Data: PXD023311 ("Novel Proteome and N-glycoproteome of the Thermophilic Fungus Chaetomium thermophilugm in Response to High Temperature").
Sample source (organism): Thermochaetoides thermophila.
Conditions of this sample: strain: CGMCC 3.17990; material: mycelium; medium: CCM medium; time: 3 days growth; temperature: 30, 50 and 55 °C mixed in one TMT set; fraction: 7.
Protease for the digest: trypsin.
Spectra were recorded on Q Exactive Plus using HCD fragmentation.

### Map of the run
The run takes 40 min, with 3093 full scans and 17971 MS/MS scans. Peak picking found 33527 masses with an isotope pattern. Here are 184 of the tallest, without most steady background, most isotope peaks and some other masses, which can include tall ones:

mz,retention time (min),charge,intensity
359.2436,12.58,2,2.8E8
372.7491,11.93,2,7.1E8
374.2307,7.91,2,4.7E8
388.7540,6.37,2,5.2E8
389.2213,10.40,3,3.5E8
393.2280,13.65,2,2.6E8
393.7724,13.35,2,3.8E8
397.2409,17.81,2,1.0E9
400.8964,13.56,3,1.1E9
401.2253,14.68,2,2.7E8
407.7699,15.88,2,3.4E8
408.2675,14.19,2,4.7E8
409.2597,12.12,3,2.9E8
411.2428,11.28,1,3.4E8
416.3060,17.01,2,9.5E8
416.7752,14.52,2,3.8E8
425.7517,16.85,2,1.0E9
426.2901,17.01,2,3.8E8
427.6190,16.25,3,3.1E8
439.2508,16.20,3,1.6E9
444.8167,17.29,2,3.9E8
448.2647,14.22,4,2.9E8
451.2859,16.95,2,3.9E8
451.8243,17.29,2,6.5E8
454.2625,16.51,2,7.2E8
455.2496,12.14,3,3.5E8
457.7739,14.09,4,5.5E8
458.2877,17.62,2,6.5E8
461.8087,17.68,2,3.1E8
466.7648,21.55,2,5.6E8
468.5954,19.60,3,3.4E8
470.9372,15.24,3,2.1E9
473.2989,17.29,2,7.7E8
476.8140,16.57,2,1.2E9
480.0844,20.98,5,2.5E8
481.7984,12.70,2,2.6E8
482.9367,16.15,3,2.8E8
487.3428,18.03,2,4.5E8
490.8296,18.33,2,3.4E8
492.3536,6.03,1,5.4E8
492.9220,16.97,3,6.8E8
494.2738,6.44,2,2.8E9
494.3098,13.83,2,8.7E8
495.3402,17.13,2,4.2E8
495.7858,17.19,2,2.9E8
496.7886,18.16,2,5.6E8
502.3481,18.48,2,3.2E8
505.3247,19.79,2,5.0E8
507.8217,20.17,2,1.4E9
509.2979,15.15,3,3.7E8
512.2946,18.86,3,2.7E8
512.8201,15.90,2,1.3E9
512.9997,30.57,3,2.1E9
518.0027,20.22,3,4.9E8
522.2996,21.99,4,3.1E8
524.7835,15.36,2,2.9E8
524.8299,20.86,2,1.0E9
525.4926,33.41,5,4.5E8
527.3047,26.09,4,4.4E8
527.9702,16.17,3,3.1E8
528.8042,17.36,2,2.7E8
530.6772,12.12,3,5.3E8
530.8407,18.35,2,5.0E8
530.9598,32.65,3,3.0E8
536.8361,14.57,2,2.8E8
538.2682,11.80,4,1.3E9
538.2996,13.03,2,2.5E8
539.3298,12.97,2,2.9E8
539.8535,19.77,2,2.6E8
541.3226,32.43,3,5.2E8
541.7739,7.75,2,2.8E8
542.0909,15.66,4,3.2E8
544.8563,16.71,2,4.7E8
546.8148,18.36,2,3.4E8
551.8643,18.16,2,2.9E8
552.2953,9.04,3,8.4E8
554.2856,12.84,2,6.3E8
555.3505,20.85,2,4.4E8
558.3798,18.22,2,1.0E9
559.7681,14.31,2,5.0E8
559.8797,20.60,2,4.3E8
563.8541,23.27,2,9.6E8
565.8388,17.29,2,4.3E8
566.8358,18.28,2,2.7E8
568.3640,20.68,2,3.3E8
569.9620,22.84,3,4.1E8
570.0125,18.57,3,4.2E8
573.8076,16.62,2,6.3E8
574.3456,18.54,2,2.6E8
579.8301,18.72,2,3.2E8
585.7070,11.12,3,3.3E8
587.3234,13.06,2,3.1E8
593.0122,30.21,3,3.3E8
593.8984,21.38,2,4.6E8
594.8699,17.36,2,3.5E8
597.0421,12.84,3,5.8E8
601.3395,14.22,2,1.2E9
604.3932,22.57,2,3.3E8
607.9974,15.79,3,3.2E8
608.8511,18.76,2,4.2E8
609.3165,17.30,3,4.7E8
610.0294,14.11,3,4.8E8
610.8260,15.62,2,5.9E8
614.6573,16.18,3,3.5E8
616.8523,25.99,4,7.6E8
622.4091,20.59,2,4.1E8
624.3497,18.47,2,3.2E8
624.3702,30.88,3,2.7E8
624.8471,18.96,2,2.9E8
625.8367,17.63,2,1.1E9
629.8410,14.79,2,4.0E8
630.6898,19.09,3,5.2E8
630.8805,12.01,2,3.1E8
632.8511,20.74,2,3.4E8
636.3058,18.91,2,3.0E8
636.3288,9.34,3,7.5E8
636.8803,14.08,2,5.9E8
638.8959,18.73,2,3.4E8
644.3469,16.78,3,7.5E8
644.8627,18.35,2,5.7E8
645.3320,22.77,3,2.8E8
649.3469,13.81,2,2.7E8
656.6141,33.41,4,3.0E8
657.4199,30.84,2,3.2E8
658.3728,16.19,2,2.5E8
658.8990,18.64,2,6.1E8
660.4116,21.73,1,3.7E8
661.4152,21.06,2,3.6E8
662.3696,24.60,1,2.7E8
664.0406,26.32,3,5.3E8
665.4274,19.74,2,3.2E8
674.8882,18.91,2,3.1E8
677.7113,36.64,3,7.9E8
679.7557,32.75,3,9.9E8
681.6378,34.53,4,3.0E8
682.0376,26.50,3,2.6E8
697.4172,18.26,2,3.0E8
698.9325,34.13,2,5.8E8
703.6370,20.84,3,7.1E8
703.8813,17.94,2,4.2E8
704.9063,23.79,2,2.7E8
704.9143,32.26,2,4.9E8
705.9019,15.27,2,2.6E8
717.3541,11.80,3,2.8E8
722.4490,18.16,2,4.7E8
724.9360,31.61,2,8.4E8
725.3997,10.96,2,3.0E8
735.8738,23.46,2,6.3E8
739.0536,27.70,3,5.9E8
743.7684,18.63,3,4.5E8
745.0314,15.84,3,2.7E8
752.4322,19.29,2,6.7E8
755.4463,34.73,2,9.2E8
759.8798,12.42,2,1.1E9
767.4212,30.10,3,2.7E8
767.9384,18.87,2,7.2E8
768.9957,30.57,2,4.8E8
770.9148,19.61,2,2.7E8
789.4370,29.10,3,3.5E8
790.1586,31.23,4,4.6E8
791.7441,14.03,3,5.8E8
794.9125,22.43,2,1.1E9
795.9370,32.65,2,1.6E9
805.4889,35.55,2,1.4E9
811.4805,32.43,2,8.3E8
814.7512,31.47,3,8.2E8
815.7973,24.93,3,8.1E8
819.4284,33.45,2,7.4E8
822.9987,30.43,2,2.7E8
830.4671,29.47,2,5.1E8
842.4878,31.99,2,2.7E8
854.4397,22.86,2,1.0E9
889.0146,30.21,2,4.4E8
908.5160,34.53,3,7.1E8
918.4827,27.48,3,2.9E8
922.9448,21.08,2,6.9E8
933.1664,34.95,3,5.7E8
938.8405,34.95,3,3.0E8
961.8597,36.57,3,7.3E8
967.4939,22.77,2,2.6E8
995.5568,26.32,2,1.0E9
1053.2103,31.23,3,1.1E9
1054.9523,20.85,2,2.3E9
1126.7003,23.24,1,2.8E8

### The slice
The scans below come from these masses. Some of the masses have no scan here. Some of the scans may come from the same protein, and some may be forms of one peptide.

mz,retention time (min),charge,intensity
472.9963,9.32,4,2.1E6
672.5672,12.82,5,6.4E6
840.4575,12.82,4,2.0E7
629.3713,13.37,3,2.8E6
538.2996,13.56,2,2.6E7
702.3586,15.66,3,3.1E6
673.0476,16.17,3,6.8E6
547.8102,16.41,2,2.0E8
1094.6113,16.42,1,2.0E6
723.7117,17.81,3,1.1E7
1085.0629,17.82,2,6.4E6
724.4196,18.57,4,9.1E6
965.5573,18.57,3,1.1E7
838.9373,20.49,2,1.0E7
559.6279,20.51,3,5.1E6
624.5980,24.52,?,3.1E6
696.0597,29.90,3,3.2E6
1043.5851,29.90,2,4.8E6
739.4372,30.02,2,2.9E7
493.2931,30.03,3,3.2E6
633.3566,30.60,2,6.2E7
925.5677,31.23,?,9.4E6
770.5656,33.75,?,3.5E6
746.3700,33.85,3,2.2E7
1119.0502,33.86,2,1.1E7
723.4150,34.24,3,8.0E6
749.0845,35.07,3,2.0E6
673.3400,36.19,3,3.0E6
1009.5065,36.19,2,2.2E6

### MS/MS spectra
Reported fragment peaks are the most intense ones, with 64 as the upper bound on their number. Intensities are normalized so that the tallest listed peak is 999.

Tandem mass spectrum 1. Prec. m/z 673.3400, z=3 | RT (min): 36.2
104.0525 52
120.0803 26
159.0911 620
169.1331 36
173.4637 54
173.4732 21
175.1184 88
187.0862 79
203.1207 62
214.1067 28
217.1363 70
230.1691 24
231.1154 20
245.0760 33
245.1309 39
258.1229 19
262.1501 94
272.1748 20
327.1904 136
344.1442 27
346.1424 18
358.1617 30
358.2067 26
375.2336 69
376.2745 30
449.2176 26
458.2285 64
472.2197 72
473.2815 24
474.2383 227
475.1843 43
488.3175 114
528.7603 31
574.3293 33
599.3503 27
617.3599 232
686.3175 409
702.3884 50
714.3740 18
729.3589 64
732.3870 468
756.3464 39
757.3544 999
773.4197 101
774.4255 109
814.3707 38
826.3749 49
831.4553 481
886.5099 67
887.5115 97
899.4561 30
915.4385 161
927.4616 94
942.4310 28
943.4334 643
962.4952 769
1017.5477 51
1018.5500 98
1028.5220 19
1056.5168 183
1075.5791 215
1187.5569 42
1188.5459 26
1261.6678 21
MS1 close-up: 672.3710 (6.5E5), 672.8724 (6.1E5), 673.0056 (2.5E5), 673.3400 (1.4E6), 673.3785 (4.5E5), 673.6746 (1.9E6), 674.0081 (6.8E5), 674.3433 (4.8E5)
Peptide call: [TMT6plex]-EDPDAWLMVDEILSR
Match confidence: 99%
Assignments: 175.1184 y1, 262.1501 y2, 375.2336 y3, 488.3175 y4, 617.3599 y5, 732.3870 y6, 831.4553 y7, 962.4952 y8, 1075.5791 y9, 1261.6678 y10, 474.2383 b2, 686.3175 b4, 757.3544 b5, 943.4334 b6, 1056.5168 b7, 1187.5569 b8, 358.2067 y3-17, 599.3503 y5-18, 714.3740 y6-18, 729.3589 a5, 915.4385 a6, 1028.5220 a7, 203.1207 int MV-28, 217.1363 int LM-28, 231.1154 int MV, 245.0760 int DE, 245.1309 int LM, 258.1229 int AW, 344.1442 int VDE, 346.1424 int MVD, 358.1617 int DEI, 475.1843 int MVDE, 104.0525 imm M, 159.0911 imm W, 230.1691 tag ion

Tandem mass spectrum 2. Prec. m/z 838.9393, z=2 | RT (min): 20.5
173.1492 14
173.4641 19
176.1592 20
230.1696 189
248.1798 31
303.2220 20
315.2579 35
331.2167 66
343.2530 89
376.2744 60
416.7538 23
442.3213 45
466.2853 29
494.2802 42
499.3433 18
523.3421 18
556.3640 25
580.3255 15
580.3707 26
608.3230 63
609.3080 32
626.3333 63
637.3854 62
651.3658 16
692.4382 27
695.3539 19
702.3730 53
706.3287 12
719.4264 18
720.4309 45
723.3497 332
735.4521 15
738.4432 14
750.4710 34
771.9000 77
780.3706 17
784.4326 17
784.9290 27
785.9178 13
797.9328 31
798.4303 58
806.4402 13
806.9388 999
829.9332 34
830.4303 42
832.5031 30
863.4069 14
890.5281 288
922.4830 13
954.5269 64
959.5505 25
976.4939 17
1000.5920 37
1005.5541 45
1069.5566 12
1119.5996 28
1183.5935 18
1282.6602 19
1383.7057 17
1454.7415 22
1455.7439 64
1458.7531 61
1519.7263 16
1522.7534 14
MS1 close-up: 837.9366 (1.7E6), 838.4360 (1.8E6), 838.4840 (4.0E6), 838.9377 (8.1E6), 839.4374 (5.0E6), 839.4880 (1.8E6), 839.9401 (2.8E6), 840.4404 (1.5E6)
Peptide call: [TMT6plex]-TYNN[Deamidated]GM[Oxidation]LGGFK[TMT6plex]
Match confidence: 99%
Assignments: 376.2744 y1, 523.3421 y2, 580.3707 y3, 637.3854 y4, 750.4710 y5, 954.5269 y7, 1069.5566 y8, 1183.5935 y9, 331.2167 b1, 494.2802 b2, 608.3230 b3, 723.3497 b4, 780.3706 b5, 890.5281 y7-64, 1005.5541 y8-64, 1119.5996 y9-64, 1282.6602 y10-64, 706.3287 b4-17, 863.4069 b6-64, 976.4939 b7-64, 303.2220 a1, 466.2853 a2, 580.3255 a3, 695.3539 a4, 806.9388 p-64(2+), 829.9332 p-18(2+), 830.4303 p-17(2+), 230.1696 tag ion

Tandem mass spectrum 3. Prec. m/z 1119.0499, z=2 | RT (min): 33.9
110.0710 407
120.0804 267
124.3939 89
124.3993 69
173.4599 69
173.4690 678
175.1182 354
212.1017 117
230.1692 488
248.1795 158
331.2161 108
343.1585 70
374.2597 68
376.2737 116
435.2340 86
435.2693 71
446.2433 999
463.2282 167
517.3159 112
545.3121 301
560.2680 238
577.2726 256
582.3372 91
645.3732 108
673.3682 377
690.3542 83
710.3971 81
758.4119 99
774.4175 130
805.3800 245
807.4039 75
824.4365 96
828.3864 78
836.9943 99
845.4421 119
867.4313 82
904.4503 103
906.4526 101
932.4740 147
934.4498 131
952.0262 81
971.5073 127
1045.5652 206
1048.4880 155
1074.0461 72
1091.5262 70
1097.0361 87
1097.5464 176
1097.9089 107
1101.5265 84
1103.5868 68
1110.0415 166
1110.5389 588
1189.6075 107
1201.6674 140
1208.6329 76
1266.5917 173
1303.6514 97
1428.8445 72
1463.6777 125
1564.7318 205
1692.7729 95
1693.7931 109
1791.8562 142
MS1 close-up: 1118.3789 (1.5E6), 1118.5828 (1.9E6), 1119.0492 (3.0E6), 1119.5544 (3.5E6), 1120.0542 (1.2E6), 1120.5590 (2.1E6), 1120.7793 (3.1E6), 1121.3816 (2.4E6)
Peptide call: [TMT6plex]-TDVQTC[Carbamidomethyl]NAFFNQFFIR
Match confidence: 99%
Assignments: 175.1182 y1, 435.2693 y3, 582.3372 y4, 710.3971 y5, 824.4365 y6, 971.5073 y7, 1189.6075 y9, 1303.6514 y10, 1463.6777 y11, 1564.7318 y12, 1692.7729 y13, 1791.8562 y14, 331.2161 b1, 446.2433 b2, 545.3121 b3, 673.3682 b4, 774.4175 b5, 934.4498 b6, 1048.4880 b7, 1266.5917 b9, 807.4039 y6-17, 517.3159 a3, 645.3732 a4, 906.4526 a6, 1110.0415 p-18(2+), 1110.5389 p-17(2+), 343.1585 int DVQ, 120.0804 imm F, 230.1692 tag ion

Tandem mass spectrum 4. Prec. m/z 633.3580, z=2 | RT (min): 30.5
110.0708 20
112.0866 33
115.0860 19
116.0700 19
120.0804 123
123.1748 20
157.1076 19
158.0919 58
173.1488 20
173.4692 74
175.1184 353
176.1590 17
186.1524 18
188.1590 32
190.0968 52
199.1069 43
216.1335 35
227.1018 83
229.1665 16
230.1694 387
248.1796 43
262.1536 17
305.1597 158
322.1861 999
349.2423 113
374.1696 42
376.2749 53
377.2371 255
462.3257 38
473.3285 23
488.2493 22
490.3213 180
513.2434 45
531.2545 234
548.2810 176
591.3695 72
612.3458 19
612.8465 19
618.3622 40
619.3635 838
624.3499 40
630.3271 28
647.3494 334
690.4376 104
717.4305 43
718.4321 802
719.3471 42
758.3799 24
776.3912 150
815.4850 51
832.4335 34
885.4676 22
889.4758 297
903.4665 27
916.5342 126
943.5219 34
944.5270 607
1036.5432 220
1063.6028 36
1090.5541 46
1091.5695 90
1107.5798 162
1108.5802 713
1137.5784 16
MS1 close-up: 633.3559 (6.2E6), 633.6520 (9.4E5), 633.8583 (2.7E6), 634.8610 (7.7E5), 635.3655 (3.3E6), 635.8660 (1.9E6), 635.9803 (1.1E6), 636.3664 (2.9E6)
Peptide call: [TMT6plex]-FLEVPEFR
Match confidence: 99%
Assignments: 175.1184 y1, 322.1861 y2, 548.2810 y4, 647.3494 y5, 776.3912 y6, 889.4758 y7, 377.2371 b1, 490.3213 b2, 619.3635 b3, 718.4321 b4, 815.4850 b5, 944.5270 b6, 157.1076 y1-18, 158.0919 y1-17, 305.1597 y2-17, 531.2545 y4-17, 630.3271 y5-17, 758.3799 y6-18, 349.2423 a1, 462.3257 a2, 591.3695 a3, 690.4376 a4, 916.5342 a6, 624.3499 p-18(2+), 199.1069 int PE-28, 227.1018 int PE, 374.1696 int PEF, 112.0866 imm R-17, 120.0804 imm F, 230.1694 tag ion

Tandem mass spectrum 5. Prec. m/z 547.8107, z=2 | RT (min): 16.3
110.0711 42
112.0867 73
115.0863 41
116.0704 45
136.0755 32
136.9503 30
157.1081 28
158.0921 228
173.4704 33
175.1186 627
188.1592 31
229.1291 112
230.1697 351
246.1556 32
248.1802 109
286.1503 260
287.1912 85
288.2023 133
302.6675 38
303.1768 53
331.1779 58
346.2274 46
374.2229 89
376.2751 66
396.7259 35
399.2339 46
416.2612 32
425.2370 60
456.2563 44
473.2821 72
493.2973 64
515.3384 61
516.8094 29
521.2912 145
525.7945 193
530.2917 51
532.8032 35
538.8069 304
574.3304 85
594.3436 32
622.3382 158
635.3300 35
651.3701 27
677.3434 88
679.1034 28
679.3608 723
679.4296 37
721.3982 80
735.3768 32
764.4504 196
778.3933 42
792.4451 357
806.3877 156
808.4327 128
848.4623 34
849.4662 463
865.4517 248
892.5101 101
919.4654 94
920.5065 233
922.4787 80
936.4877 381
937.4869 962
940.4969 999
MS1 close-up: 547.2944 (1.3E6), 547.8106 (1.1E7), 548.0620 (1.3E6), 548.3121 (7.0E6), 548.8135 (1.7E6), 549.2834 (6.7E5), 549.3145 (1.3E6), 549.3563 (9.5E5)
Peptide call: [TMT6plex]-GSFTGLGAR
Match confidence: 99%
Assignments: 175.1186 y1, 246.1556 y2, 303.1768 y3, 416.2612 y4, 473.2821 y5, 574.3304 y6, 721.3982 y7, 808.4327 y8, 287.1912 b1, 374.2229 b2, 521.2912 b3, 622.3382 b4, 679.3608 b5, 792.4451 b6, 849.4662 b7, 920.5065 b8, 157.1081 y1-18, 158.0921 y1-17, 229.1291 y2-17, 286.1503 y3-17, 399.2339 y4-17, 456.2563 y5-17, 346.2274 a2, 493.2973 a3, 594.3436 a4, 651.3701 a5, 764.4504 a6, 892.5101 a8, 538.8069 p-18(2+), 112.0867 imm R-17, 230.1697 tag ion

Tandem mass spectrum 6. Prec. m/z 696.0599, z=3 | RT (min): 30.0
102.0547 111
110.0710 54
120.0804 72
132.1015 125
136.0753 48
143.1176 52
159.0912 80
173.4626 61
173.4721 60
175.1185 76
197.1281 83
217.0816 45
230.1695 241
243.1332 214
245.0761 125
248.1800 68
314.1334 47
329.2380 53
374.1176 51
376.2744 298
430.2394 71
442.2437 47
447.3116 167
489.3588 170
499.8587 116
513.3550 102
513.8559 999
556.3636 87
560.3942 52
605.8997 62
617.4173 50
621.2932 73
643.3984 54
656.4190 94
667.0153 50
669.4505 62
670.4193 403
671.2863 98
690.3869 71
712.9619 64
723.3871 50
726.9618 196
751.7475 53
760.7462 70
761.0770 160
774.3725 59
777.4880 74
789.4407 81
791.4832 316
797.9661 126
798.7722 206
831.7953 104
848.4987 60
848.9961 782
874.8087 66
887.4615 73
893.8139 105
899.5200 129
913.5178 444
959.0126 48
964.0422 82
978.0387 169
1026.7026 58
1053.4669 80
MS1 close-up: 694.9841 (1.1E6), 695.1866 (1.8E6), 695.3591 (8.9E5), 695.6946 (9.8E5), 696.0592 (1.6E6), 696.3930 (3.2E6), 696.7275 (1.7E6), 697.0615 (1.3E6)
Peptide call: [TMT6plex]-VGGLLK[TMT6plex]PSELEDEEL
Match confidence: 99%
Assignments: 132.1015 y1, 329.2380 b1, 556.3636 b4, 669.4505 b5, 1026.7026 b6, 513.8559 b6(2+), 605.8997 b8(2+), 670.4193 b9(2+), 726.9618 b10(2+), 791.4832 b11(2+), 848.9961 b12(2+), 913.5178 b13(2+), 978.0387 b14(2+), 243.1332 y2-18, 690.3869 p-17(3+), 217.0816 int SE, 245.0761 int ED, 314.1334 int PSE, 374.1176 int EDE, 671.2863 int PSELED, 102.0547 imm E, 230.1695 tag ion

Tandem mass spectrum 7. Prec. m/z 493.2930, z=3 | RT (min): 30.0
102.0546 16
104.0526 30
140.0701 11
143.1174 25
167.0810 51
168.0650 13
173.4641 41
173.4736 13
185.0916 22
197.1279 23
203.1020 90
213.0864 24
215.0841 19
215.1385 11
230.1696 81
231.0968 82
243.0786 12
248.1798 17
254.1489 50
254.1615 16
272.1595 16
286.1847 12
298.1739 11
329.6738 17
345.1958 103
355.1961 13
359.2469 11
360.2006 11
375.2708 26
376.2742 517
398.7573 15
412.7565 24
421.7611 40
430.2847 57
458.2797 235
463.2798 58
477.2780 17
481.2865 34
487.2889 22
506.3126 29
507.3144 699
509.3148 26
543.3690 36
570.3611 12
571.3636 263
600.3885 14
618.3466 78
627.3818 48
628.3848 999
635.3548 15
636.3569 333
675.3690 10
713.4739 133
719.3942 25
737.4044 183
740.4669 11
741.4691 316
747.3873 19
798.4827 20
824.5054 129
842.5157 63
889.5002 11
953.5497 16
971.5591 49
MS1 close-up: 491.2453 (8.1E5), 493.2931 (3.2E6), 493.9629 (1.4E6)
Peptide call: [TMT6plex]-DLLGLTEMK[TMT6plex]
Match confidence: 99%
Assignments: 376.2742 y1, 507.3144 y2, 254.1615 y2(2+), 636.3569 y3, 737.4044 y4, 345.1958 b1, 458.2797 b2, 571.3636 b3, 628.3848 b4, 741.4691 b5, 842.5157 b6, 971.5591 b7, 359.2469 y1-17, 618.3466 y3-18, 719.3942 y4-18, 360.2006 y4-18(2+), 889.5002 y6-18, 824.5054 b6-18, 953.5497 b7-18, 430.2847 a2, 543.3690 a3, 600.3885 a4, 713.4739 a5, 487.2889 p-18(3+), 197.1279 int LT-18, 203.1020 int TE-28, 213.0864 int TE-18, 215.1385 int LT, 231.0968 int TE, 254.1489 int GLT-18, 272.1595 int GLT, 102.0546 imm E, 104.0526 imm M, 230.1696 tag ion

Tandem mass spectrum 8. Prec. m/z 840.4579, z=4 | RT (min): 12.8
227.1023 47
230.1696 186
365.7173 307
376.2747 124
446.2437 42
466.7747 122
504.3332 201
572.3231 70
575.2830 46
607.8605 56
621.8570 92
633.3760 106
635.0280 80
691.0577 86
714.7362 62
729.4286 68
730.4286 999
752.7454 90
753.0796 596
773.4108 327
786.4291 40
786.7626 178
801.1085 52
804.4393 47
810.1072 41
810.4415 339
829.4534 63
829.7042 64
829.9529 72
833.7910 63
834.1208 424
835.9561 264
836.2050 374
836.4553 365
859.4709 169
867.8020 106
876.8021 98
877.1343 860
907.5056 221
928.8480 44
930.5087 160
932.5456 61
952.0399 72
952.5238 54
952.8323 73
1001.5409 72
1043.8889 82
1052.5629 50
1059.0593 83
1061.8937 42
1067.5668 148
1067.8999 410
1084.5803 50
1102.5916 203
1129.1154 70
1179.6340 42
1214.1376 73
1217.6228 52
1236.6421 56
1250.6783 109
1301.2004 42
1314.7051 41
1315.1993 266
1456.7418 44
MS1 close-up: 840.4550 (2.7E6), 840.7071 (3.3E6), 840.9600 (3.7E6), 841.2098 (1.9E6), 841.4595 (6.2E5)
Peptide call: [TMT6plex]-SEEK[TMT6plex]PNVTSDK[TMT6plex]PAADTAAEPEQK[TMT6plex]
Match confidence: 99%
Assignments: 376.2747 y1, 504.3332 y2, 633.3760 y3, 730.4286 y4, 365.7173 y4(2+), 859.4709 y5, 930.5087 y6, 1001.5409 y7, 1102.5916 y8, 1217.6228 y9, 1456.7418 y12, 907.5056 y13(2+), 1059.0593 y16(2+), 1214.1376 y19(2+), 928.8480 y20(3+), 446.2437 b2, 575.2830 b3, 932.5456 b4, 466.7747 b4(2+), 572.3231 b6(2+), 621.8570 b7(2+), 773.4108 b10(2+), 952.0399 b11(2+), 635.0280 b11(3+), 691.0577 b13(3+), 714.7362 b14(3+), 1129.1154 b15(2+), 753.0796 b15(3+), 1179.6340 b16(2+), 786.7626 b16(3+), 810.4415 b17(3+), 1250.6783 b18(2+), 834.1208 b18(3+), 1315.1993 b19(2+), 877.1343 b19(3+), 1084.5803 y8-18, 835.9561 p-18(4+), 836.2050 p-17(4+), 227.1023 int EP, 230.1696 tag ion, 836.4553 p-17(4+) isotope

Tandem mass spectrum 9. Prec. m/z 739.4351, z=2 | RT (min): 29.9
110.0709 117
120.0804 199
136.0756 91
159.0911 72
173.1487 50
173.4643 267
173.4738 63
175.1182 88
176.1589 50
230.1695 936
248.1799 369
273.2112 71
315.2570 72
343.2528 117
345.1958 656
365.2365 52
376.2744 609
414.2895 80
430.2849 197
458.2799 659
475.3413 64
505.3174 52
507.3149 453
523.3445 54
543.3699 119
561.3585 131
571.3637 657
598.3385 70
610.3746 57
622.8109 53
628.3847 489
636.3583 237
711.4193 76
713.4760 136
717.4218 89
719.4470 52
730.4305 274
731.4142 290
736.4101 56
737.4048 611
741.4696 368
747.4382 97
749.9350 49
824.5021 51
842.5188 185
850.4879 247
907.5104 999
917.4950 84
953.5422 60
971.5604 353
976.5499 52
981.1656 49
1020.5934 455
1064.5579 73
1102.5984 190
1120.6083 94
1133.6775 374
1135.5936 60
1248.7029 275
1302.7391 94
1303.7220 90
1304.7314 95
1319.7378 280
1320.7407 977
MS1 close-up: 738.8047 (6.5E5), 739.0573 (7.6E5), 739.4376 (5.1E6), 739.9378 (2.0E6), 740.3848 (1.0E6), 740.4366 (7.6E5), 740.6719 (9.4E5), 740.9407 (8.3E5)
Same neutral mass as scan 7, in a different charge state and at about the same time. The peaks in common include that scan's b4, b5, b6, b7, y1, y2, y3 and y4.
Peptide call: [TMT6plex]-DLLGLTEMK[TMT6plex]
Match confidence: 99%
Assignments: 376.2744 y1, 507.3149 y2, 636.3583 y3, 737.4048 y4, 850.4879 y5, 907.5104 y6, 1020.5934 y7, 1133.6775 y8, 345.1958 b1, 458.2799 b2, 571.3637 b3, 628.3847 b4, 741.4696 b5, 842.5188 b6, 971.5604 b7, 1102.5984 b8, 610.3746 b4-18, 824.5021 b6-18, 953.5422 b7-18, 430.2849 a2, 543.3699 a3, 713.4760 a5, 730.4305 p-18(2+), 230.1695 tag ion

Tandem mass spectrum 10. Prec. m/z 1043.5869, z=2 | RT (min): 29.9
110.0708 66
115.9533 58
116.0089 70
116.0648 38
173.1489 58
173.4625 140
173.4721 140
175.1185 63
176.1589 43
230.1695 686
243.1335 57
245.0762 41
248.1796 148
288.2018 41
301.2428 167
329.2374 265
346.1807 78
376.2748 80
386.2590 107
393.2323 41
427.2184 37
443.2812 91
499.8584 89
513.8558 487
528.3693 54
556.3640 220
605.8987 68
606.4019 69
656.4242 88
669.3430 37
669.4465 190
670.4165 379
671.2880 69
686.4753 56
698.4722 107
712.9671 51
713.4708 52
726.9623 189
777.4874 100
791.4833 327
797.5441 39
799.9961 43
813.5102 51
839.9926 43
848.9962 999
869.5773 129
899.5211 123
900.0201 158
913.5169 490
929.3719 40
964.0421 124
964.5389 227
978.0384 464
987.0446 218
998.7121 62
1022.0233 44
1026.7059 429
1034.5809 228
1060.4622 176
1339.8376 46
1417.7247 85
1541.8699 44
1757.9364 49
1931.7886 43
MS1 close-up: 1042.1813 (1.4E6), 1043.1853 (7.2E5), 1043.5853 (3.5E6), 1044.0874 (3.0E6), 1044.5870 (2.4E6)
The same neutral mass as scan 6, at another charge and at about the same time. Shared peaks include that scan's b6, b8(2+), b9(2+), b10(2+), b11(2+), b12(2+), b13(2+) and b14(2+).
Peptide call: [TMT6plex]-VGGLLK[TMT6plex]PSELEDEEL
Match confidence: 99%
Assignments: 1060.4622 y9, 1417.7247 y10, 1757.9364 y14, 329.2374 b1, 386.2590 b2, 443.2812 b3, 556.3640 b4, 669.4465 b5, 1026.7059 b6, 605.8987 b8(2+), 1339.8376 b9, 670.4165 b9(2+), 726.9623 b10(2+), 791.4833 b11(2+), 848.9962 b12(2+), 913.5169 b13(2+), 978.0384 b14(2+), 243.1335 y2-18, 839.9926 b12-18(2+), 301.2428 a1, 528.3693 a4, 998.7121 a6, 1034.5809 p-18(2+), 245.0762 int ED, 427.2184 int PSEL, 671.2880 int PSELED, 230.1695 tag ion, 606.4019 b8(2+) isotope

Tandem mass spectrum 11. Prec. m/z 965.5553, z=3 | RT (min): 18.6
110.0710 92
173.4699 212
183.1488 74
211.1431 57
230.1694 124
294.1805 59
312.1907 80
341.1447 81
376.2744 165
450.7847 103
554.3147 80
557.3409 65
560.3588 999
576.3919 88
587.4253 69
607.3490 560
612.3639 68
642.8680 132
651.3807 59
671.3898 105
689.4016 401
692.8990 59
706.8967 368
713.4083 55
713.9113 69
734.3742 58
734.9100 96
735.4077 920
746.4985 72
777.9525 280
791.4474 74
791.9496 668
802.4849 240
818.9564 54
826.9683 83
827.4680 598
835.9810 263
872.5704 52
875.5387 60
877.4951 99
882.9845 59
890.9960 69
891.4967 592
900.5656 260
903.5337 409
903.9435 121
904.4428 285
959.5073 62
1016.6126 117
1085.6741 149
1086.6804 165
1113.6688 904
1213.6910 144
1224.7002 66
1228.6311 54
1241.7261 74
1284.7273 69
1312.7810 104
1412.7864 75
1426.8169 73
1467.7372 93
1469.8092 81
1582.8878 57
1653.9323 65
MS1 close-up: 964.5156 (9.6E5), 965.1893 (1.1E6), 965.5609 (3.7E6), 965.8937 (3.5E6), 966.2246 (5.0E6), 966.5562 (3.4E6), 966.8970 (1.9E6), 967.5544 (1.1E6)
Peptide call: [TMT6plex]-K[TMT6plex]QGQPTDAQGIAQPITIEPSK[TMT6plex]
Match confidence: 99%
Assignments: 376.2744 y1, 560.3588 y3, 689.4016 y4, 802.4849 y5, 903.5337 y6, 1016.6126 y7, 1113.6688 y8, 557.3409 y8(2+), 1241.7261 y9, 587.4253 b1, 900.5656 b4, 450.7847 b4(2+), 1213.6910 b7, 607.3490 b7(2+), 1284.7273 b8, 642.8680 b8(2+), 1412.7864 b9, 706.8967 b9(2+), 1469.8092 b10, 735.4077 b10(2+), 1582.8878 b11, 791.9496 b11(2+), 1653.9323 b12, 827.4680 b12(2+), 891.4967 b13(2+), 671.3898 y4-18, 1224.7002 y9-17, 612.3639 y9-18(2+), 818.9564 b12-17(2+), 882.9845 b13-17(2+), 872.5704 a4, 183.1488 int PI-28, 211.1431 int PI, 294.1805 int PIT-18, 312.1907 int PIT, 554.3147 int PITIE, 230.1694 tag ion

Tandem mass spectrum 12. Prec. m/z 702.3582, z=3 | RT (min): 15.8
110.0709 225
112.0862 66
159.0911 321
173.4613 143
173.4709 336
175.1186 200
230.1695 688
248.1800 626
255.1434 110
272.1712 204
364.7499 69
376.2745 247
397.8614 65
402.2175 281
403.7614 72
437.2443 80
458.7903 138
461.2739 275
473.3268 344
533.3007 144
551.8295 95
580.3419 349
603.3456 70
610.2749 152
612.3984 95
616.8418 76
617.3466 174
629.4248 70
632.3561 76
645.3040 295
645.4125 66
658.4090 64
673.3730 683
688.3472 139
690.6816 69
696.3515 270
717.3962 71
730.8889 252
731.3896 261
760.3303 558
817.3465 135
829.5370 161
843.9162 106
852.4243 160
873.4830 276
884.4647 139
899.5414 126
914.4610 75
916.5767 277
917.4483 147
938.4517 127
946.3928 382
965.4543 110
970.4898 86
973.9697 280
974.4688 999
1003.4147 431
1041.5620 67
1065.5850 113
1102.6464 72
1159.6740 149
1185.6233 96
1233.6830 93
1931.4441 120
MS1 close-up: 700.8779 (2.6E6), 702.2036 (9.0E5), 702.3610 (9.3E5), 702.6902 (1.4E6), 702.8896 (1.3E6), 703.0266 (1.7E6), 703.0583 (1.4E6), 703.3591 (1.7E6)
Peptide call: [TMT6plex]-GDQDDGEGWSTVK[TMT6plex]PR
Match confidence: 99%
Assignments: 175.1186 y1, 272.1712 y2, 629.4248 y3, 364.7499 y4(2+), 829.5370 y5, 916.5767 y6, 458.7903 y6(2+), 1102.6464 y7, 551.8295 y7(2+), 1159.6740 y8, 580.3419 y8(2+), 673.3730 y10(2+), 730.8889 y11(2+), 852.4243 y13(2+), 402.2175 b2, 645.3040 b4, 760.3303 b5, 817.3465 b6, 946.3928 b7, 1003.4147 b8, 917.4483 b13(2+), 255.1434 y2-17, 612.3984 y3-17, 899.5414 y6-17, 843.9162 y13-17(2+), 696.3515 p-18(3+), 645.4125 int STVK[TMT6plex], 112.0862 imm R-17, 159.0911 imm W, 230.1695 tag ion, 731.3896 y11(2+) isotope

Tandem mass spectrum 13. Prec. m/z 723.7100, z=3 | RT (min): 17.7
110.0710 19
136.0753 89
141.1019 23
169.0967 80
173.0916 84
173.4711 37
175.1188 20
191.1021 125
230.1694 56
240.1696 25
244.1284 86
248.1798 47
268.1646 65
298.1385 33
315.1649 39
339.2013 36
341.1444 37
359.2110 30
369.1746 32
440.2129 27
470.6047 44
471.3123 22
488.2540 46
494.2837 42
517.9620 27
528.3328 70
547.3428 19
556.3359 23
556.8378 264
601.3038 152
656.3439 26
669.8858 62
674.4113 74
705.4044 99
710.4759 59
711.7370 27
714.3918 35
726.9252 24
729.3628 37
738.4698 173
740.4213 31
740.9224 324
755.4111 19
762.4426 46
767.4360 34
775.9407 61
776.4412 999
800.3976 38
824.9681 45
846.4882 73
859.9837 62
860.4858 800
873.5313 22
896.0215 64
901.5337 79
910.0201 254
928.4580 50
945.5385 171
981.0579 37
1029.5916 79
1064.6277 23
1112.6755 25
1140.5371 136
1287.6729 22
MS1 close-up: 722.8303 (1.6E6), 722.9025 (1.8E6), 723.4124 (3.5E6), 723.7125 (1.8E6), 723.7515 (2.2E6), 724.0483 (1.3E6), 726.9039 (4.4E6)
Peptide call: [TMT6plex]-IQGPIYQPDQAQPGTGNR
Match confidence: 99%
Assignments: 175.1188 y1, 601.3038 y6, 729.3628 y7, 800.3976 y8, 928.4580 y9, 1140.5371 y11, 471.3123 b2, 528.3328 b3, 738.4698 b5, 901.5337 b6, 1029.5916 b7, 710.4759 a5, 136.0753 imm Y, 230.1694 tag ion

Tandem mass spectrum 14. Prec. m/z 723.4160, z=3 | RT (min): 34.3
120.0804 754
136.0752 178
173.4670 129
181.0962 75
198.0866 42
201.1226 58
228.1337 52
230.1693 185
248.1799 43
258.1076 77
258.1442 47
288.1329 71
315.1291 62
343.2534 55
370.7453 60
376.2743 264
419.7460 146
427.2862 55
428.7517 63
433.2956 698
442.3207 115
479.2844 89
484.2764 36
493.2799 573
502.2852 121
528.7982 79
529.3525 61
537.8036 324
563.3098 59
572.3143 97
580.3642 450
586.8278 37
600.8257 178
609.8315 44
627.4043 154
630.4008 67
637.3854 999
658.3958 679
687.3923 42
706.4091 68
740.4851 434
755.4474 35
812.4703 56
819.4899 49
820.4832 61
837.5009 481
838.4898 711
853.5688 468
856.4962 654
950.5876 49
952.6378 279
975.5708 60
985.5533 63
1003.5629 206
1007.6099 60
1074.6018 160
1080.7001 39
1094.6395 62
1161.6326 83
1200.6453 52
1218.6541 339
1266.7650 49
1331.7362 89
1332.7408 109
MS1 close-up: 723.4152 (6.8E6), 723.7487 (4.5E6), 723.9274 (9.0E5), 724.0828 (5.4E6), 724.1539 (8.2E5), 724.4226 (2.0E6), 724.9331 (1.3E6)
Peptide call: [TMT6plex]-LVSQ[Deamidated]PTFASGLLSGFGK[TMT6plex]
Match confidence: 99%
Assignments: 376.2743 y1, 433.2956 y2, 580.3642 y3, 637.3854 y4, 837.5009 y6, 950.5876 y7, 1007.6099 y8, 1094.6395 y9, 343.2534 b1, 442.3207 b2, 529.3525 b3, 658.3958 b4, 755.4474 b5, 856.4962 b6, 1003.5629 b7, 1074.6018 b8, 1161.6326 b9, 1218.6541 b10, 1331.7362 b11, 706.4091 y5-18, 819.4899 y6-18, 838.4898 b6-18, 985.5533 b7-18, 1200.6453 b10-18, 630.4008 a4, 975.5708 a7, 201.1226 int LS, 258.1442 int SGL, 120.0804 imm F, 230.1693 tag ion, 1332.7408 b11 isotope

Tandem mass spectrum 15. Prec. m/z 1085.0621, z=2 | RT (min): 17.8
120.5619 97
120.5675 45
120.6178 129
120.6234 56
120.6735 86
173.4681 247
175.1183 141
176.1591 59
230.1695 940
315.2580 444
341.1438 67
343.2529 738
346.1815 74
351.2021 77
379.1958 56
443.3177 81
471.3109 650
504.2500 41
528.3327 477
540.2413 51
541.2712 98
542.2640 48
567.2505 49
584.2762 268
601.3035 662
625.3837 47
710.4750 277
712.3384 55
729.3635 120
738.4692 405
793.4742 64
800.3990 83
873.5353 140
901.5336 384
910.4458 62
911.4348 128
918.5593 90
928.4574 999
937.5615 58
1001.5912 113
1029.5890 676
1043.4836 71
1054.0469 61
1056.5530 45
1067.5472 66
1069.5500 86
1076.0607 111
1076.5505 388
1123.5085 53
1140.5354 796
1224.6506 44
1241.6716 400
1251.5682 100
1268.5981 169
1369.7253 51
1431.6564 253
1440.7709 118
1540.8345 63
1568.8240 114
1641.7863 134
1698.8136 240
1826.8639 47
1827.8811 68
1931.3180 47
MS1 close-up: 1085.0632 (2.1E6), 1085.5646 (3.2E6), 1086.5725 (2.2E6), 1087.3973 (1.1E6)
The same neutral mass as scan 13, in a different charge state and at about the same time. The peaks in common include scan 13's b6, b7, y1, y6, y7, y8, y9 and y11.
Peptide call: [TMT6plex]-IQGPIYQPDQAQPGTGNR
Match confidence: 99%
Assignments: 175.1183 y1, 346.1815 y3, 504.2500 y5, 601.3035 y6, 729.3635 y7, 800.3990 y8, 928.4574 y9, 1043.4836 y10, 1140.5354 y11, 1268.5981 y12, 1431.6564 y13, 1641.7863 y15, 1698.8136 y16, 1826.8639 y17, 343.2529 b1, 471.3109 b2, 528.3327 b3, 625.3837 b4, 738.4692 b5, 901.5336 b6, 1029.5890 b7, 1241.6716 b9, 1369.7253 b10, 1440.7709 b11, 1568.8240 b12, 584.2762 y6-17, 712.3384 y7-17, 910.4458 y9-18, 911.4348 y9-17, 1123.5085 y11-17, 1251.5682 y12-17, 1224.6506 b9-17, 315.2580 a1, 443.3177 a2, 710.4750 a5, 873.5353 a6, 1001.5912 a7, 1540.8345 a12, 1076.0607 p-18(2+), 1076.5505 p-17(2+), 341.1438 int QPD, 540.2413 int PDQAQ, 230.1695 tag ion, 1827.8811 y17 isotope

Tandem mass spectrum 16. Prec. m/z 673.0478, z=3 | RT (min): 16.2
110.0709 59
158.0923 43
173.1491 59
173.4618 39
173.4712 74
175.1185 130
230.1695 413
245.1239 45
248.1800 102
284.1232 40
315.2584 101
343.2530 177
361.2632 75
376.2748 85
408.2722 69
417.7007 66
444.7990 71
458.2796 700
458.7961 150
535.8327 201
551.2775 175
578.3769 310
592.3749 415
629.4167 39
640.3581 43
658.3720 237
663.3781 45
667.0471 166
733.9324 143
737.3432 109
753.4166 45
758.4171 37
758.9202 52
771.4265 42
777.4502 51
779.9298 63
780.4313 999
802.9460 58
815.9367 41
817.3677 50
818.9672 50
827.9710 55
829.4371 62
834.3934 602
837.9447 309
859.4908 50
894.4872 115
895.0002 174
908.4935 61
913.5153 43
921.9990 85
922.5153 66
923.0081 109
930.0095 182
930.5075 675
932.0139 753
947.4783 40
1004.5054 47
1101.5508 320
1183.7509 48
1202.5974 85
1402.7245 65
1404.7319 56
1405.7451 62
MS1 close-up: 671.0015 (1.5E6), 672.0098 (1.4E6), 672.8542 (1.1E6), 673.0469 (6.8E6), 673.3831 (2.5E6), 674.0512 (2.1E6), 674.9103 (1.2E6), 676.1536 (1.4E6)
Peptide call: [TMT6plex]-IN[Deamidated]K[TMT6plex]TPGLPGESTTSR
Match confidence: 99%
Assignments: 175.1185 y1, 551.2775 y5, 737.3432 y7, 834.3934 y8, 417.7007 y8(2+), 947.4783 y9, 1004.5054 y10, 1101.5508 y11, 1202.5974 y12, 780.4313 y13(2+), 837.9447 y14(2+), 343.2530 b1, 458.2796 b2, 408.2722 b3(2+), 458.7961 b4(2+), 535.8327 b6(2+), 1183.7509 b7, 592.3749 b7(2+), 733.9324 b10(2+), 777.4502 b11(2+), 827.9710 b12(2+), 158.0923 y1-17, 245.1239 y2-17, 817.3677 y8-17, 771.4265 y13-18(2+), 829.4371 y14-17(2+), 818.9672 b12-18(2+), 315.2584 a1, 667.0471 p-18(3+), 284.1232 int PGE, 230.1695 tag ion

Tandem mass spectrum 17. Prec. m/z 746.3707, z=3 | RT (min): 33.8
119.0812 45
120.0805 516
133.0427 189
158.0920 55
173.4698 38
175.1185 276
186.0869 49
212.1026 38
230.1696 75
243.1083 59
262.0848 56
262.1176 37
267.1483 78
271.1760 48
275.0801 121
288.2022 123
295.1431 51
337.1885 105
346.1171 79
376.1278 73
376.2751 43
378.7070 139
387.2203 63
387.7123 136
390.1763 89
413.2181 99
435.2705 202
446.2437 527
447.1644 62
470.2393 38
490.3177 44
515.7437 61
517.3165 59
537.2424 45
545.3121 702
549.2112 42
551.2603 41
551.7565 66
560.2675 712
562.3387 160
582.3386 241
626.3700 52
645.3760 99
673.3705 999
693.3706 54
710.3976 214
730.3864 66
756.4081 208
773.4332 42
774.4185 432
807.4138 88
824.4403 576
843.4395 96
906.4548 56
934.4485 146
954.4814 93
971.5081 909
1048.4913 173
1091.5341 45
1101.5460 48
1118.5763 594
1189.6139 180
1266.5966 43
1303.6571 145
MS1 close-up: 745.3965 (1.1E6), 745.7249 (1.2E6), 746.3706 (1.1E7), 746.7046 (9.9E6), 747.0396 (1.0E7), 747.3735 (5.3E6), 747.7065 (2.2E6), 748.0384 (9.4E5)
The same neutral mass as scan 3, at another charge and at about the same time. Shared peaks include scan 3's y1, y3, y4, y5, y6, y7, y9 and y10.
Peptide call: [TMT6plex]-TDVQTC[Carbamidomethyl]NAFFNQFFIR
Match confidence: 99%
Assignments: 175.1185 y1, 288.2022 y2, 435.2705 y3, 582.3386 y4, 710.3976 y5, 824.4403 y6, 971.5081 y7, 1118.5763 y8, 1189.6139 y9, 1303.6571 y10, 446.2437 b2, 545.3121 b3, 673.3705 b4, 774.4185 b5, 934.4485 b6, 1048.4913 b7, 1266.5966 b9, 158.0920 y1-17, 271.1760 y2-17, 693.3706 y5-17, 807.4138 y6-17, 954.4814 y7-17, 1101.5460 y8-17, 756.4081 b5-18, 517.3165 a3, 645.3760 a4, 906.4548 a6, 186.0869 int NA, 243.1083 int NQ, 262.0848 int TC[Carbamidomethyl], 262.1176 int FN, 267.1483 int FF-28, 275.0801 int C[Carbamidomethyl]N, 295.1431 int FF, 346.1171 int C[Carbamidomethyl]NA, 376.1278 int TC[Carbamidomethyl]N, 390.1763 int FNQ, 447.1644 int TC[Carbamidomethyl]NA, 537.2424 int FFNQ, 120.0805 imm F, 133.0427 imm C(cam), 230.1696 tag ion

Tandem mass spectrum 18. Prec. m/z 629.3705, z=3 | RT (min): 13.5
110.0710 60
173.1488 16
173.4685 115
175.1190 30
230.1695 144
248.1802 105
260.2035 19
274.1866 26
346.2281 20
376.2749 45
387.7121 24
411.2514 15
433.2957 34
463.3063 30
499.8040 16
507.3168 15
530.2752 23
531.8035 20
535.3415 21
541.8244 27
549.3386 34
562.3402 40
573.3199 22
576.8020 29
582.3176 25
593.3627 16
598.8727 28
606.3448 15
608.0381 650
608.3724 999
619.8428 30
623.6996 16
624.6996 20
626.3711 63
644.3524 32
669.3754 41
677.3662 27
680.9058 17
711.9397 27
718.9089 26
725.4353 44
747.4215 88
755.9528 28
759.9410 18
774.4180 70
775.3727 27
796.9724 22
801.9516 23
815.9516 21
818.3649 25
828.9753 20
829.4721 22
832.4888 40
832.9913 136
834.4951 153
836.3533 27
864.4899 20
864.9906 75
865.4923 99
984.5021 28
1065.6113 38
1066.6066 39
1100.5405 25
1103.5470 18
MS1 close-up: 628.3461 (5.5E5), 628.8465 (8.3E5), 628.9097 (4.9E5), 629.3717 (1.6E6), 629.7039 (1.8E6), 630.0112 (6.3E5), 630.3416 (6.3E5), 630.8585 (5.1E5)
Peptide call: unidentified

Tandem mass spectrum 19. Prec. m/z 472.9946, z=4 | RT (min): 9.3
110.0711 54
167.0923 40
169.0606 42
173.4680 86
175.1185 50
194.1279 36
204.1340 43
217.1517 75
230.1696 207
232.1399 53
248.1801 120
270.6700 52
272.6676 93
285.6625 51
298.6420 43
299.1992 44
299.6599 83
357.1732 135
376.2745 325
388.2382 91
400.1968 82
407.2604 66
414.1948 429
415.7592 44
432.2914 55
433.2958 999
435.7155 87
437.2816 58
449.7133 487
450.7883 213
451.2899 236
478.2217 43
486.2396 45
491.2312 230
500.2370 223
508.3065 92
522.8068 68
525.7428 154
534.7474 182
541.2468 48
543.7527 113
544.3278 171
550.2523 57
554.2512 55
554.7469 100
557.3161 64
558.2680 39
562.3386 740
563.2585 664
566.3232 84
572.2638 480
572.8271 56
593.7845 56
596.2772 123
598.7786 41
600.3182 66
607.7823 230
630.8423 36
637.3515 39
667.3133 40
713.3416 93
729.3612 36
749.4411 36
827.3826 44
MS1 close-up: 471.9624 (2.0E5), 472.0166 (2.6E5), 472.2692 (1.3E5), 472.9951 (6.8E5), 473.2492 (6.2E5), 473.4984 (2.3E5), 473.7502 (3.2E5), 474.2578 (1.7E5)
Peptide call: not identified

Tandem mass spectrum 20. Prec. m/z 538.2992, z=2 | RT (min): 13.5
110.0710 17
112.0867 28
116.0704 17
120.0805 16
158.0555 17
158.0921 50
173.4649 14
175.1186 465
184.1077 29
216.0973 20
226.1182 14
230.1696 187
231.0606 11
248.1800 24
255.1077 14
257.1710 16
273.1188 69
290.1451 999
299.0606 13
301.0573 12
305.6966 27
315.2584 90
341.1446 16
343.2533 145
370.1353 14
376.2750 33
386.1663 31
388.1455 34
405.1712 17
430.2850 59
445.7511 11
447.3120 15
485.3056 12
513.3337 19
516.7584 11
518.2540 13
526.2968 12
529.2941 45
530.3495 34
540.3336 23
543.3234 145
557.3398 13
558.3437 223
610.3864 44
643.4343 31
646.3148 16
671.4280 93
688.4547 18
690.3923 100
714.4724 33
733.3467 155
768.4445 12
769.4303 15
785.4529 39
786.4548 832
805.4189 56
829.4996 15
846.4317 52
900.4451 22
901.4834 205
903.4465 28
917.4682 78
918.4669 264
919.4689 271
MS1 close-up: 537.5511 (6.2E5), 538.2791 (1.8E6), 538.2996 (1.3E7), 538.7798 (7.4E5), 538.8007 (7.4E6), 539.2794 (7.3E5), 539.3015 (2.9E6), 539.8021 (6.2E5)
Peptide call: [TMT6plex]-ISQIDDR
Match confidence: 99%
Assignments: 175.1186 y1, 290.1451 y2, 405.1712 y3, 518.2540 y4, 646.3148 y5, 733.3467 y6, 343.2533 b1, 430.2850 b2, 558.3437 b3, 671.4280 b4, 786.4548 b5, 901.4834 b6, 158.0921 y1-17, 273.1188 y2-17, 388.1455 y3-17, 540.3336 b3-18, 768.4445 b5-18, 769.4303 b5-17, 315.2584 a1, 530.3495 a3, 643.4343 a4, 529.2941 p-18(2+), 216.0973 int SQ, 231.0606 int DD, 112.0867 imm R-17, 230.1696 tag ion

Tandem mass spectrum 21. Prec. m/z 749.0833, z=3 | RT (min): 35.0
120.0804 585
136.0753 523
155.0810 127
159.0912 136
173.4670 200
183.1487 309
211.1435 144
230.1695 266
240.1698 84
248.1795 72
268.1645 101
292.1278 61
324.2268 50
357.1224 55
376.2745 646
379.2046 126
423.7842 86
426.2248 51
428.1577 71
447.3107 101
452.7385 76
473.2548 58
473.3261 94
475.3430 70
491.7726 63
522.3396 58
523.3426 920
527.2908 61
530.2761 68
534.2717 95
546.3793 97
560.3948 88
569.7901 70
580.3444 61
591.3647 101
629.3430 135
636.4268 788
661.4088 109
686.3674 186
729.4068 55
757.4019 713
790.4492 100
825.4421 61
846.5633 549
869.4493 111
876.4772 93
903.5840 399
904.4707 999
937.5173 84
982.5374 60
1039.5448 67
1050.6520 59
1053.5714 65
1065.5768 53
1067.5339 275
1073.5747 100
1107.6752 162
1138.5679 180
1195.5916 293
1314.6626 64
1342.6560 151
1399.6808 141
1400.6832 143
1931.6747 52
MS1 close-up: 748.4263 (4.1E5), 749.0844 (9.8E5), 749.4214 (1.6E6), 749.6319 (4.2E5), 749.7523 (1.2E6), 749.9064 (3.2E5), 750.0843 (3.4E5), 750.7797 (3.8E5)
Peptide call: [TMT6plex]-NEGVGAFYAGFGPILFK[TMT6plex]
Match confidence: 99%
Assignments: 376.2745 y1, 523.3426 y2, 636.4268 y3, 846.5633 y5, 423.7842 y5(2+), 903.5840 y6, 1050.6520 y7, 1107.6752 y8, 473.2548 b2, 530.2761 b3, 629.3430 b4, 686.3674 b5, 757.4019 b6, 904.4707 b7, 1067.5339 b8, 1138.5679 b9, 1195.5916 b10, 1342.6560 b11, 1399.6808 b12, 729.4068 a6, 876.4772 a7, 1039.5448 a8, 1314.6626 a11, 155.0810 int GP, 183.1487 int PI-28, 211.1435 int PI, 268.1645 int GPI, 292.1278 int YAG, 324.2268 int PIL, 120.0804 imm F, 136.0753 imm Y, 230.1695 tag ion, 1400.6832 b12 isotope

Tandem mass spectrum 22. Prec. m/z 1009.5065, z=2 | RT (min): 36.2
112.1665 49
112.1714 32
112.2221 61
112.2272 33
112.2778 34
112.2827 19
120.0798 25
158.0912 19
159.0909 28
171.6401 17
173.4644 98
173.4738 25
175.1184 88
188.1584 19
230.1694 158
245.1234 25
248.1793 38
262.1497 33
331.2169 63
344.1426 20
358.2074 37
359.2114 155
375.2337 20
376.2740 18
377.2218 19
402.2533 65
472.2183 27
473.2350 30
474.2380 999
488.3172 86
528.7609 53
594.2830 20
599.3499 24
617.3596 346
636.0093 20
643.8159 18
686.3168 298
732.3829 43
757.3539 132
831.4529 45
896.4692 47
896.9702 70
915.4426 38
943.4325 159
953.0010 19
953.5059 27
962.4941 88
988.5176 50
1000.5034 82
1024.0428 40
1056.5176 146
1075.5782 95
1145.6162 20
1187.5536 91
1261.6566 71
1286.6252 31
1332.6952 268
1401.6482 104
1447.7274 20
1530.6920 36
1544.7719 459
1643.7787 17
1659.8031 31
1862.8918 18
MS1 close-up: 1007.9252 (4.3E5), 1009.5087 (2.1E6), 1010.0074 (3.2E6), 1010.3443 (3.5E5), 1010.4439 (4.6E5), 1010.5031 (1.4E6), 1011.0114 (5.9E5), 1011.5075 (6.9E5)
The same neutral mass as scan 1, at another charge and at about the same time. Shared peaks include scan 1's y3, y4, y5, y6, y7, y8, y9 and y10.
Peptide call: [TMT6plex]-EDPDAWLMVDEILSR
Match confidence: 99%
Assignments: 175.1184 y1, 262.1497 y2, 375.2337 y3, 488.3172 y4, 617.3596 y5, 732.3829 y6, 831.4529 y7, 962.4941 y8, 1075.5782 y9, 1261.6566 y10, 1332.6952 y11, 1447.7274 y12, 1544.7719 y13, 1659.8031 y14, 359.2114 b1, 474.2380 b2, 686.3168 b4, 757.3539 b5, 943.4325 b6, 1056.5176 b7, 1187.5536 b8, 1286.6252 b9, 1401.6482 b10, 1530.6920 b11, 1643.7787 b12, 158.0912 y1-17, 245.1234 y2-17, 358.2074 y3-17, 599.3499 y5-18, 473.2350 y8-17(2+), 331.2169 a1, 915.4426 a6, 1000.5034 p-18(2+), 344.1426 int VDE, 159.0909 imm W, 230.1694 tag ion

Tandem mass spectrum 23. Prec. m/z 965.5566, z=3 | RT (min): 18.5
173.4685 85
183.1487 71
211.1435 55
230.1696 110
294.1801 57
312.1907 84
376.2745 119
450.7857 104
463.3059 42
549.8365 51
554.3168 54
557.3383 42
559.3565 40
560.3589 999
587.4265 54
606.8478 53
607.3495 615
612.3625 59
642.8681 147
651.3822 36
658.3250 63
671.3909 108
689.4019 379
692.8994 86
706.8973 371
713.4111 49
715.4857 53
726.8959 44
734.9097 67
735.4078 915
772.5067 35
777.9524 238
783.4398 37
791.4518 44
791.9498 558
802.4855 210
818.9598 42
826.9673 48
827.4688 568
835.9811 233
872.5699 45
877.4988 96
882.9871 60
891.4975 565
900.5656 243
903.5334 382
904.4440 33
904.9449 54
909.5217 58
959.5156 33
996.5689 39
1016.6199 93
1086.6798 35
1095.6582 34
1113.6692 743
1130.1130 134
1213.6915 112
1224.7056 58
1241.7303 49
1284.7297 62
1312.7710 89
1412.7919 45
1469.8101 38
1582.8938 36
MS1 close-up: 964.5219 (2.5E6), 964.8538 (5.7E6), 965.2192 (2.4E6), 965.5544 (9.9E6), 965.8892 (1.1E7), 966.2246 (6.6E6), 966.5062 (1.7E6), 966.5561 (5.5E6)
Same precursor as scan 11 and at about the same time. Recurring here: scan 11's y3, y4, y5, y6, y7, y8, y8(2+) and y9.
Peptide call: [TMT6plex]-K[TMT6plex]QGQPTDAQGIAQPITIEPSK[TMT6plex]
Match confidence: 99%
Assignments: 376.2745 y1, 463.3059 y2, 560.3589 y3, 689.4019 y4, 802.4855 y5, 903.5334 y6, 1016.6199 y7, 1113.6692 y8, 557.3383 y8(2+), 1241.7303 y9, 1312.7710 y10, 587.4265 b1, 715.4857 b2, 772.5067 b3, 900.5656 b4, 450.7857 b4(2+), 549.8365 b6(2+), 1213.6915 b7, 607.3495 b7(2+), 1284.7297 b8, 642.8681 b8(2+), 1412.7919 b9, 706.8973 b9(2+), 1469.8101 b10, 735.4078 b10(2+), 1582.8938 b11, 791.9498 b11(2+), 827.4688 b12(2+), 891.4975 b13(2+), 996.5689 b15(2+), 671.3909 y4-18, 1095.6582 y8-18, 1224.7056 y9-17, 612.3625 y9-18(2+), 726.8959 b10-17(2+), 783.4398 b11-17(2+), 818.9598 b12-17(2+), 882.9871 b13-17(2+), 872.5699 a4, 183.1487 int PI-28, 211.1435 int PI, 294.1801 int PIT-18, 312.1907 int PIT, 554.3168 int PITIE, 230.1696 tag ion

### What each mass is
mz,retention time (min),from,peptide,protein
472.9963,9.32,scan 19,unknown,-
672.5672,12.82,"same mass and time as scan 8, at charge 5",[TMT6plex]-SEEK[TMT6plex]PNVTSDK[TMT6plex]PAADTAAEPEQK[TMT6plex],Uncharacterized protein (G0S5R9)
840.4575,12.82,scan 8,[TMT6plex]-SEEK[TMT6plex]PNVTSDK[TMT6plex]PAADTAAEPEQK[TMT6plex],Uncharacterized protein (G0S5R9)
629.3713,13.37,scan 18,unknown,-
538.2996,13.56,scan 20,[TMT6plex]-ISQIDDR,Exportin-1 C-terminal domain-containing protein (G0RZB7)
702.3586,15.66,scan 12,[TMT6plex]-GDQDDGEGWSTVK[TMT6plex]PR,Uncharacterized protein (G0S5R9)
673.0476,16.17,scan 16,[TMT6plex]-IN[Deamidated]K[TMT6plex]TPGLPGESTTSR,Putative mitochondrial phosphate carrier protein (G0RY88)
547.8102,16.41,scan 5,[TMT6plex]-GSFTGLGAR,Putative mitochondrial phosphate carrier protein (G0RY88)
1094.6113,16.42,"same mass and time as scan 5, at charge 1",[TMT6plex]-GSFTGLGAR,Putative mitochondrial phosphate carrier protein (G0RY88)
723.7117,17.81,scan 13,[TMT6plex]-IQGPIYQPDQAQPGTGNR,Exportin-1 C-terminal domain-containing protein (G0RZB7)
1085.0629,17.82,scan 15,[TMT6plex]-IQGPIYQPDQAQPGTGNR,Exportin-1 C-terminal domain-containing protein (G0RZB7)
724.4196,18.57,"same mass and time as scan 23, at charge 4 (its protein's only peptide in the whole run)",[TMT6plex]-K[TMT6plex]QGQPTDAQGIAQPITIEPSK[TMT6plex],Serine-threonine kinase receptor-associated protein (G0RZS7) (rests on one peptide)
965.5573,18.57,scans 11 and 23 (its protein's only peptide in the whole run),[TMT6plex]-K[TMT6plex]QGQPTDAQGIAQPITIEPSK[TMT6plex],Serine-threonine kinase receptor-associated protein (G0RZS7) (rests on one peptide)
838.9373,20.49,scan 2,[TMT6plex]-TYNN[Deamidated]GM[Oxidation]LGGFK[TMT6plex],Putative mitochondrial phosphate carrier protein (G0RY88)
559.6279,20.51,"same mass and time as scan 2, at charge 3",[TMT6plex]-TYNN[Deamidated]GM[Oxidation]LGGFK[TMT6plex],Putative mitochondrial phosphate carrier protein (G0RY88)
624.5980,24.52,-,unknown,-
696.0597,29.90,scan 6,[TMT6plex]-VGGLLK[TMT6plex]PSELEDEEL,Exportin-1 C-terminal domain-containing protein (G0RZB7)
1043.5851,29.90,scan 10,[TMT6plex]-VGGLLK[TMT6plex]PSELEDEEL,Exportin-1 C-terminal domain-containing protein (G0RZB7)
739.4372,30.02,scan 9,[TMT6plex]-DLLGLTEMK[TMT6plex],Exportin-1 C-terminal domain-containing protein (G0RZB7)
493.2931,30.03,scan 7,[TMT6plex]-DLLGLTEMK[TMT6plex],Exportin-1 C-terminal domain-containing protein (G0RZB7)
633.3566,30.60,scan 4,[TMT6plex]-FLEVPEFR,Exportin-1 C-terminal domain-containing protein (G0RZB7)
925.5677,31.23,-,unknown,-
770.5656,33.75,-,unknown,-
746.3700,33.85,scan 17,[TMT6plex]-TDVQTC[Carbamidomethyl]NAFFNQFFIR,Exportin-1 C-terminal domain-containing protein (G0RZB7)
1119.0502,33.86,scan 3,[TMT6plex]-TDVQTC[Carbamidomethyl]NAFFNQFFIR,Exportin-1 C-terminal domain-containing protein (G0RZB7)
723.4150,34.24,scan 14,[TMT6plex]-LVSQ[Deamidated]PTFASGLLSGFGK[TMT6plex],Putative mitochondrial phosphate carrier protein (G0RY88)
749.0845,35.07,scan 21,[TMT6plex]-NEGVGAFYAGFGPILFK[TMT6plex],Putative mitochondrial phosphate carrier protein (G0RY88)
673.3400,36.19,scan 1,[TMT6plex]-EDPDAWLMVDEILSR,Exportin-1 C-terminal domain-containing protein (G0RZB7)
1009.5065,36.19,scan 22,[TMT6plex]-EDPDAWLMVDEILSR,Exportin-1 C-terminal domain-containing protein (G0RZB7)

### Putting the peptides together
- Scans 1, 3, 4, 6, 7, 9, 10, 13, 15, 17, 20 and 22: 7 peptides of Exportin-1 C-terminal domain-containing protein (CTHT_0002400, G0RZB7, Chaetomium thermophilum). These scans cover residues 25-39, 200-207, 308-314, 486-494, 871-886, 928-945 and 1029-1043 of its 1043 residues.
- Scans 2, 5, 14, 16 and 21: 5 peptides of Putative mitochondrial phosphate carrier protein (CTHT_0005820, G0RY88, Chaetomium thermophilum). These scans cover residues 49-59, 141-157, 161-177, 239-253 and 265-273 of its 293 residues.
- Scans 8 and 12: 2 peptides of Uncharacterized protein (CTHT_0033390, G0S5R9, Chaetomium thermophilum). These scans cover residues 154-168 and 351-373 of its 885 residues.